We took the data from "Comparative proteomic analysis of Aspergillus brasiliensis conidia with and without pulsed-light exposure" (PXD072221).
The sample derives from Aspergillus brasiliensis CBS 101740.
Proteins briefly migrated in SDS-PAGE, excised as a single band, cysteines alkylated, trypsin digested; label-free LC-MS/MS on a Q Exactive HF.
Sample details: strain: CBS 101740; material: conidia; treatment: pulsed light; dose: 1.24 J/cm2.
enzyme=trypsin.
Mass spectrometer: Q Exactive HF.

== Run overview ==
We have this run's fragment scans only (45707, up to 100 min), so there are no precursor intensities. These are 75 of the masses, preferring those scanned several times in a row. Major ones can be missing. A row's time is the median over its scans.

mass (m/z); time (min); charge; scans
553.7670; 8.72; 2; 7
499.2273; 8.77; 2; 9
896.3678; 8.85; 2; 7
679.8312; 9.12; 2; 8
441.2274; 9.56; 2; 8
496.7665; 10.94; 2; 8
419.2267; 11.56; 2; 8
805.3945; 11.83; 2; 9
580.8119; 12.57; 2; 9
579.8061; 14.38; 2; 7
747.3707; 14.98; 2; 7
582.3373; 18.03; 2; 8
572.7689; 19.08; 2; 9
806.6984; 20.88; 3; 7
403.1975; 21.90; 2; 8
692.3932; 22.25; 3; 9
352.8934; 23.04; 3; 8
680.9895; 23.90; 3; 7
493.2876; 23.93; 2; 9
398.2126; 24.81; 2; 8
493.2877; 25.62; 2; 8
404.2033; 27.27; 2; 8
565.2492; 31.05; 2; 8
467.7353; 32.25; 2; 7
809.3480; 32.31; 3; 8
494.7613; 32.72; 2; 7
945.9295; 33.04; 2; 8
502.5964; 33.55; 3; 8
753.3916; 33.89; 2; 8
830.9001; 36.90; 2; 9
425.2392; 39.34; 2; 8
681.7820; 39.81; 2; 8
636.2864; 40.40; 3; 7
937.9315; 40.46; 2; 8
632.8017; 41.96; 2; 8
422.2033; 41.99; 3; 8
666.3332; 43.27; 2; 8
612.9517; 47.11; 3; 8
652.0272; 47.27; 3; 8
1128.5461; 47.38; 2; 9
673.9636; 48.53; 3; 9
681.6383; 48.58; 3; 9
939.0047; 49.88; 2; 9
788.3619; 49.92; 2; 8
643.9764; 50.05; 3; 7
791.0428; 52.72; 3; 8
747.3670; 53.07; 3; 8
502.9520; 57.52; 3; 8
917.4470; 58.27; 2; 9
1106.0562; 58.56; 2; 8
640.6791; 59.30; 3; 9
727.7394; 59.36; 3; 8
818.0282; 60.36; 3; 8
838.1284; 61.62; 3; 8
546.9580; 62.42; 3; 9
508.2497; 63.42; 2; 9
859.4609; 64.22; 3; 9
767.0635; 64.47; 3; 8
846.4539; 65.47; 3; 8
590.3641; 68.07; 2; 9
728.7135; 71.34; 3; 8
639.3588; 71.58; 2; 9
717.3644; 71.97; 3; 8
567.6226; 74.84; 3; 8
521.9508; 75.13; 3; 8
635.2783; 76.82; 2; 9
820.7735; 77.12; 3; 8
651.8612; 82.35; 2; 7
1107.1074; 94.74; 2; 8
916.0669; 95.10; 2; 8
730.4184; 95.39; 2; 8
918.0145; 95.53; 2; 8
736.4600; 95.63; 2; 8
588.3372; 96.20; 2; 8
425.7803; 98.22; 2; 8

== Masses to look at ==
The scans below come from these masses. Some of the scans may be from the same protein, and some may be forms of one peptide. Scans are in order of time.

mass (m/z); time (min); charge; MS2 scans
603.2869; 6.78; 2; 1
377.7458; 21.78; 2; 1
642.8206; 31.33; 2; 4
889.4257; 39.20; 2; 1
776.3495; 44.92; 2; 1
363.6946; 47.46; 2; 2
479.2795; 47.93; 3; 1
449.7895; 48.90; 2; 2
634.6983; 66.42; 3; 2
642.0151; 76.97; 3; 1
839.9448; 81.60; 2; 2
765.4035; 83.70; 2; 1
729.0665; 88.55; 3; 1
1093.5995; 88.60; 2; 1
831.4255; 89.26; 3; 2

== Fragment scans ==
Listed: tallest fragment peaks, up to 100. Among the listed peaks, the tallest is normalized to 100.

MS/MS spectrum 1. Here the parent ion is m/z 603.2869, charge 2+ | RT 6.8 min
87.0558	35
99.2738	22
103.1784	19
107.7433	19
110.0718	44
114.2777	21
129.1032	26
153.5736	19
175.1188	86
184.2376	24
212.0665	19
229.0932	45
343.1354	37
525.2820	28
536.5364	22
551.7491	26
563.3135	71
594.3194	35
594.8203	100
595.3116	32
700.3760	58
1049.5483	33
Ranking:
#1 NNNYHSTSLR | 99%
Protein: Phosphoenolpyruvate carboxykinase (ATP) (ASPBRDRAFT_166695, A0A1L9V113)
Ions assigned:
mz,ion
175.12,y1
563.31,y5
700.38,y6
229.09,b2
343.14,b3
212.07,b2-NH3
87.06,a1
110.07,H immonium

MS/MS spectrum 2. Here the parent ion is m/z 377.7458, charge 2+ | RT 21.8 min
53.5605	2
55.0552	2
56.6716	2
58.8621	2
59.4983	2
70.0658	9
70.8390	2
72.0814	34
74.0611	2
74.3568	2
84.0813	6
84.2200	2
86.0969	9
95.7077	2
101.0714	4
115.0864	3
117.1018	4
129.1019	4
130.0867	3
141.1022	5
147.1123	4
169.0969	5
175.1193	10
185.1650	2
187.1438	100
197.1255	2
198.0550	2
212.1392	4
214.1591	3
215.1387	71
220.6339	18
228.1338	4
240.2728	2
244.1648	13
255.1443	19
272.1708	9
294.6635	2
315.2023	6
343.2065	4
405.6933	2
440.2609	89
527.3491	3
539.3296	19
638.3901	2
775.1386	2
Ranking:
#1 VQLVAPK | 95%
Protein: Pyrimidine-specific carbamoyl phosphate synthase-aspartate carbamoyl transferase (ASPBRDRAFT_28713, A0A1L9UPP6)
Ions assigned:
mz,ion
147.11,y1
244.16,y2
315.20,y3
527.35,y5
228.13,b2
129.10,y1-H2O
130.09,y1-NH3
638.39,y6-NH3
70.07,P immonium
72.08,V immonium
84.08,K-NH3 immonium
86.10,L/I immonium
101.07,Q immonium

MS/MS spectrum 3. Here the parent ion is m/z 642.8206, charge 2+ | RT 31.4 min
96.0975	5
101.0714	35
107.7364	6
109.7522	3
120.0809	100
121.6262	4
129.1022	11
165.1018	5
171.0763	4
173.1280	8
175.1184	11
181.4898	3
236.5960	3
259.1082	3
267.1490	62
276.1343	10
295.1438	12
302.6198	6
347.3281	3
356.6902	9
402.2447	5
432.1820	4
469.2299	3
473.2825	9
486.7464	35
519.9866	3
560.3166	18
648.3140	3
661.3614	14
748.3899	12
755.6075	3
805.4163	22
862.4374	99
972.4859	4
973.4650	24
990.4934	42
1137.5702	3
Ranking:
#1 FFQGGSTSANLR | 99%
Protein: Protein YOP1 (ASPBRDRAFT_46895, A0A1L9UAK8)
Ions assigned:
mz,ion
175.12,y1
402.24,y3
473.28,y4
560.32,y5
661.36,y6
748.39,y7
805.42,y8
862.44,y9
990.49,y10
1137.57,y11
295.14,b2
972.49,y10-H2O
973.47,y10-NH3
486.75,y10-H2O²⁺
267.15,a2
276.13,int FQ
101.07,Q immonium
120.08,F immonium

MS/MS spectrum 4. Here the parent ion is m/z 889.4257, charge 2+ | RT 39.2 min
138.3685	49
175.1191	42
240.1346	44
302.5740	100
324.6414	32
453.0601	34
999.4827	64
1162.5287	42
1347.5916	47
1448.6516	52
Ranking:
#1 GSLATGQYTTSSVDYAR selected as M+1 | 90%
Protein: Orotidine 5'-phosphate decarboxylase (ASPBRDRAFT_135933, A0A1L9U6Z1)
Ions assigned:
mz,ion
175.12,y1
999.48,y9
1162.53,y10
1347.59,y12
1448.65,y13
240.13,b3-H2O

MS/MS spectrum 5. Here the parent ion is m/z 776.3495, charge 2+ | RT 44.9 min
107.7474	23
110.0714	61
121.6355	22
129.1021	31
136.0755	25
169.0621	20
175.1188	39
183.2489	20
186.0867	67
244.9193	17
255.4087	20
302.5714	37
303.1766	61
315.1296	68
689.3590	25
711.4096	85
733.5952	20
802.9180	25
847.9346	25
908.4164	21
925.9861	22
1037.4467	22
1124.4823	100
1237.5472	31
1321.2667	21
Ranking:
#1 NAEISEEVDFDQR | 99%
Protein: Pyrimidine-specific carbamoyl phosphate synthase-aspartate carbamoyl transferase (ASPBRDRAFT_28713, A0A1L9UPP6)
Ions assigned:
mz,ion
175.12,y1
303.18,y2
908.42,y7
1037.45,y8
1124.48,y9
186.09,b2
315.13,b3
169.06,b2-NH3

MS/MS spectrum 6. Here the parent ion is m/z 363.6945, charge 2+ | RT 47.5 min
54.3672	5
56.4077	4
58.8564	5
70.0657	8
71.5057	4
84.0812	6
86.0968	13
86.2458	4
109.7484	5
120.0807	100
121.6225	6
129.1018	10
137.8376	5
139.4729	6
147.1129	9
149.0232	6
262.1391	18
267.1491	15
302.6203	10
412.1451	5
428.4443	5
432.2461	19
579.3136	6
Ranking: none found

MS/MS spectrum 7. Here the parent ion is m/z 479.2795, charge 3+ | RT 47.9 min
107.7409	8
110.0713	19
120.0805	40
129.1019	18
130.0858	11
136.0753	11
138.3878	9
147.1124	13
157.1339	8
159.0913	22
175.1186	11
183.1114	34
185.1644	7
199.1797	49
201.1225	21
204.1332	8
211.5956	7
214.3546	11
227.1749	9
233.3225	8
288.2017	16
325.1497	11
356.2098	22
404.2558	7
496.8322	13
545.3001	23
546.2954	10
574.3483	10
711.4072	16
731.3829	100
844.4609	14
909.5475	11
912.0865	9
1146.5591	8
Ranking:
#1 EVNAIVVHGILSGK | 90%
Protein: ribose-phosphate diphosphokinase (ASPBRDRAFT_43843, A0A1L9UH04)
Ions assigned:
mz,ion
147.11,y1
204.13,y2
574.35,y6
711.41,y7
356.21,y7²⁺
909.55,y9
129.10,y1-H2O
130.09,y1-NH3
325.15,b3-H2O
844.46,b8-H2O
201.12,a2
110.07,H immonium

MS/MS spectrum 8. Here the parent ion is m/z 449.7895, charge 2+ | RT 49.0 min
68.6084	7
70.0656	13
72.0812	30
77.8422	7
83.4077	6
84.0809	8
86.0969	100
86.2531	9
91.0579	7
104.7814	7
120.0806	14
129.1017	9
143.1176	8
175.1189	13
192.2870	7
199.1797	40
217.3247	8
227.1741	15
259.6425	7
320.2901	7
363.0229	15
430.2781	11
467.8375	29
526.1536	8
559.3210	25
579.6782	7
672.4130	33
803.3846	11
Ranking:
#1 ILIEAIAR | 98%
Protein: Pyrimidine-specific carbamoyl phosphate synthase-aspartate carbamoyl transferase (ASPBRDRAFT_28713, A0A1L9UPP6)
Ions assigned:
mz,ion
175.12,y1
430.28,y4
559.32,y5
672.41,y6
227.17,b2
199.18,a2
86.10,L/I immonium

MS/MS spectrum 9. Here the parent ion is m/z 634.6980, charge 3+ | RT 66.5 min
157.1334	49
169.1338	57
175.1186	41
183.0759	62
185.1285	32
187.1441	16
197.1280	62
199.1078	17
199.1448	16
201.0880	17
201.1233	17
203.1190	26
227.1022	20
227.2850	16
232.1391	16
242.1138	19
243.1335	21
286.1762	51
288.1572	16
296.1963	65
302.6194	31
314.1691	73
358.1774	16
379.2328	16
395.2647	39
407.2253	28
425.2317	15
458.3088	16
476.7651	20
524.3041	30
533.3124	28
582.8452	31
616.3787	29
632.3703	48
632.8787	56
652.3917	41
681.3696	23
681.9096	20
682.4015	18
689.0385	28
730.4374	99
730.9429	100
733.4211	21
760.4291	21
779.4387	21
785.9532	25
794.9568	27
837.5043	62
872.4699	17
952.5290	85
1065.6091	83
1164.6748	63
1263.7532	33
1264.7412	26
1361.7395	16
Ranking:
#1 IAEIDELIKATVARFGR | 65%
Protein: Uncharacterized protein (ASPBRDRAFT_117185, A0A1L9UX68), if the peptide is right
Ions assigned:
mz,ion
175.12,y1
232.14,y2
616.38,y11²⁺
794.96,y14²⁺
185.13,b2
314.17,b3
785.95,y14-H2O²⁺
157.13,a2
286.18,a3

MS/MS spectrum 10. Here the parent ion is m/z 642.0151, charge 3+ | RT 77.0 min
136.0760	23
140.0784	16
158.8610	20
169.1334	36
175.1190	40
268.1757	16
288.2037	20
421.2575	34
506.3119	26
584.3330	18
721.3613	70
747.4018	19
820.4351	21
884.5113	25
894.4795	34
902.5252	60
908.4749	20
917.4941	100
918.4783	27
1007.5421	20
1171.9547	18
Ranking:
#1 GLADKVYFLPVNADFVR | 99%
Protein: Pyrimidine-specific carbamoyl phosphate synthase-aspartate carbamoyl transferase (ASPBRDRAFT_28713, A0A1L9UPP6)
Ions assigned:
mz,ion
175.12,y1
421.26,y3
721.36,y6
820.44,y7
917.49,y8
584.33,b6
747.40,b7
894.48,b8
1007.54,b9
136.08,Y immonium

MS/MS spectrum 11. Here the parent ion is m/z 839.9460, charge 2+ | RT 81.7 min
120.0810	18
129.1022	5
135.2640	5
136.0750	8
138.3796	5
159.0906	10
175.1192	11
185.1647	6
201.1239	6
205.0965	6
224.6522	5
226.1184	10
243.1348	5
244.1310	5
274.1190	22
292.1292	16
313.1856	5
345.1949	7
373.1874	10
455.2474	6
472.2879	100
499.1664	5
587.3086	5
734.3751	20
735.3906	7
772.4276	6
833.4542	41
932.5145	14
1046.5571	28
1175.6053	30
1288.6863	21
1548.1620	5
Ranking:
#1 FGSVLENVVFDPISR | 99%
Protein: Phosphoenolpyruvate carboxykinase (ATP) (ASPBRDRAFT_166695, A0A1L9V113)
Ions assigned:
mz,ion
175.12,y1
472.29,y4
587.31,y5
734.38,y6
833.45,y7
932.51,y8
1046.56,y9
1175.61,y10
1288.69,y11
205.10,b2
292.13,b3
274.12,b3-H2O
373.19,b4-H2O
201.12,int IS
226.12,int GSV-H2O
243.13,int LE
244.13,int GSV
313.19,int NVV
120.08,F immonium

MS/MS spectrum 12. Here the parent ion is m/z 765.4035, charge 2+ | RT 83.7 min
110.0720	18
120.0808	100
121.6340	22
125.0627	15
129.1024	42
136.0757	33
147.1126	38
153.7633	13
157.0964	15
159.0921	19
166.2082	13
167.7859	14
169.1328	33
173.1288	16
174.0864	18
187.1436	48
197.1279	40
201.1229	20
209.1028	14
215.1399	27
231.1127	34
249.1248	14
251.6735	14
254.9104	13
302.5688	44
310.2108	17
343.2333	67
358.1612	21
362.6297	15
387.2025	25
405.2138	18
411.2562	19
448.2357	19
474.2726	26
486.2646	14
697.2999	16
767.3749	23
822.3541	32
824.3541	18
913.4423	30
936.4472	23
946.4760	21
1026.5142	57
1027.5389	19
Ranking:
#1 GVFTVLFYEMPVK | 90%
Protein: Phosphoenolpyruvate carboxykinase (ATP) (ASPBRDRAFT_166695, A0A1L9V113)
Ions assigned:
mz,ion
147.11,y1
343.23,y3
474.27,y4
913.44,y7
1026.51,y8
157.10,b2
405.21,b4
387.20,b4-H2O
486.26,b5-H2O
129.10,a2
169.13,int PV-CO
173.13,int TV-CO
197.13,int PV
201.12,int TV
231.11,int FT-H2O
249.12,int FT
120.08,F immonium
136.08,Y immonium

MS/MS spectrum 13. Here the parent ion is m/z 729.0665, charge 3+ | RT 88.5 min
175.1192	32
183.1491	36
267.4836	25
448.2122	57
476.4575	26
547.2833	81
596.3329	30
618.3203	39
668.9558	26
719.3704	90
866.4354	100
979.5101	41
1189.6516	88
Ranking:
#1 ASPVAGIAESLPLLFTAVSEGR | 90%
Protein: Pyrimidine-specific carbamoyl phosphate synthase-aspartate carbamoyl transferase (ASPBRDRAFT_28713, A0A1L9UPP6)
Ions assigned:
mz,ion
175.12,y1
448.21,y4
547.28,y5
618.32,y6
719.37,y7
866.44,y8
979.51,y9
1189.65,y11
596.33,b7

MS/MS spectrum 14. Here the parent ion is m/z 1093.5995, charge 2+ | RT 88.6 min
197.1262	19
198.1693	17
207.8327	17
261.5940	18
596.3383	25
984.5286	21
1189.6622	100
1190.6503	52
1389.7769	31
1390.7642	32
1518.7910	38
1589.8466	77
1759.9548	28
Ranking:
#1 ASPVAGIAESLPLLFTAVSEGR selected as M+1 | 60%
Protein: Pyrimidine-specific carbamoyl phosphate synthase-aspartate carbamoyl transferase (ASPBRDRAFT_28713, A0A1L9UPP6), if the peptide is right
Ions assigned:
mz,ion
1189.66,y11
1389.78,y13
1518.79,y14
1589.85,y15
1759.95,y17
596.34,b7
197.13,int PV

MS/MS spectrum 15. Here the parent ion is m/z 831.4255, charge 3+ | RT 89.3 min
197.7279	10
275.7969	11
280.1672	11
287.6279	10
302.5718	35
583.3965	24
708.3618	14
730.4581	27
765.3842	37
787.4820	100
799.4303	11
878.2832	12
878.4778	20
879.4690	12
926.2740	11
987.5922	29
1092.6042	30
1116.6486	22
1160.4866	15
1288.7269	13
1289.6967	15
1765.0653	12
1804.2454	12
Ranking:
#1 SASASNLEEAMSVVESIGFPVIVR | 60%
Protein: Pyrimidine-specific carbamoyl phosphate synthase-aspartate carbamoyl transferase (ASPBRDRAFT_28713, A0A1L9UPP6), if the peptide is right
Ions assigned:
mz,ion
583.40,y5
730.46,y6
787.48,y7
987.59,y9
1116.65,y10
1160.49,b12-H2O
Probably co-isolated: WTAINALDLGM[Oxidation]PVTLIGEAVFSR, 3+, precursor 830.77. Ions: y7 765.38, y8 878.48, y10 1092.60, y12 1288.73

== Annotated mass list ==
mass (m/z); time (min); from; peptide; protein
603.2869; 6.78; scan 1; NNNYHSTSLR; Phosphoenolpyruvate carboxykinase (ATP) (A0A1L9V113)
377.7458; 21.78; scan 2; VQLVAPK; Pyrimidine-specific carbamoyl phosphate synthase-aspartate carbamoyl transferase (A0A1L9UPP6)
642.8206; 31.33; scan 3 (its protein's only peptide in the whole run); FFQGGSTSANLR; Protein YOP1 (A0A1L9UAK8) (rests on one peptide)
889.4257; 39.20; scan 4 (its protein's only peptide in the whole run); GSLATGQYTTSSVDYAR selected as M+1; Orotidine 5'-phosphate decarboxylase (A0A1L9U6Z1) (rests on one peptide)
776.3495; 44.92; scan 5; NAEISEEVDFDQR; Pyrimidine-specific carbamoyl phosphate synthase-aspartate carbamoyl transferase (A0A1L9UPP6)
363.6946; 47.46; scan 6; unknown; -
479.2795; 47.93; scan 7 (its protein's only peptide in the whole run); EVNAIVVHGILSGK; ribose-phosphate diphosphokinase (A0A1L9UH04) (rests on one peptide)
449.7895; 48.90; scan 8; ILIEAIAR; Pyrimidine-specific carbamoyl phosphate synthase-aspartate carbamoyl transferase (A0A1L9UPP6)
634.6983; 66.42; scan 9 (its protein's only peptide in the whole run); IAEIDELIKATVARFGR (uncertain); Uncharacterized protein (A0A1L9UX68), if the peptide is right (rests on one peptide)
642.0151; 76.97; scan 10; GLADKVYFLPVNADFVR; Pyrimidine-specific carbamoyl phosphate synthase-aspartate carbamoyl transferase (A0A1L9UPP6)
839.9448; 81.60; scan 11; FGSVLENVVFDPISR; Phosphoenolpyruvate carboxykinase (ATP) (A0A1L9V113)
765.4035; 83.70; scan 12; GVFTVLFYEMPVK; Phosphoenolpyruvate carboxykinase (ATP) (A0A1L9V113)
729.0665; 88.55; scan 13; ASPVAGIAESLPLLFTAVSEGR; Pyrimidine-specific carbamoyl phosphate synthase-aspartate carbamoyl transferase (A0A1L9UPP6)
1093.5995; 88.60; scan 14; ASPVAGIAESLPLLFTAVSEGR selected as M+1 (uncertain); Pyrimidine-specific carbamoyl phosphate synthase-aspartate carbamoyl transferase (A0A1L9UPP6), if the peptide is right
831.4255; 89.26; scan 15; SASASNLEEAMSVVESIGFPVIVR (uncertain); Pyrimidine-specific carbamoyl phosphate synthase-aspartate carbamoyl transferase (A0A1L9UPP6), if the peptide is right

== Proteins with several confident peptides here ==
- Scans 1, 11 and 12: 3 peptides of Phosphoenolpyruvate carboxykinase (ATP) (ASPBRDRAFT_166695, A0A1L9V113). These scans cover residues 34-43, 267-279 and 360-374 of its 600 residues.
- Scans 2, 5, 8, 10 and 13: 5 peptides of Pyrimidine-specific carbamoyl phosphate synthase-aspartate carbamoyl transferase (ASPBRDRAFT_28713, A0A1L9UPP6). These scans cover residues 534-550, 1522-1529, 1773-1794, 2135-2141 and 2223-2235 of its 2259 residues. Scans 14 and 15 may belong here too.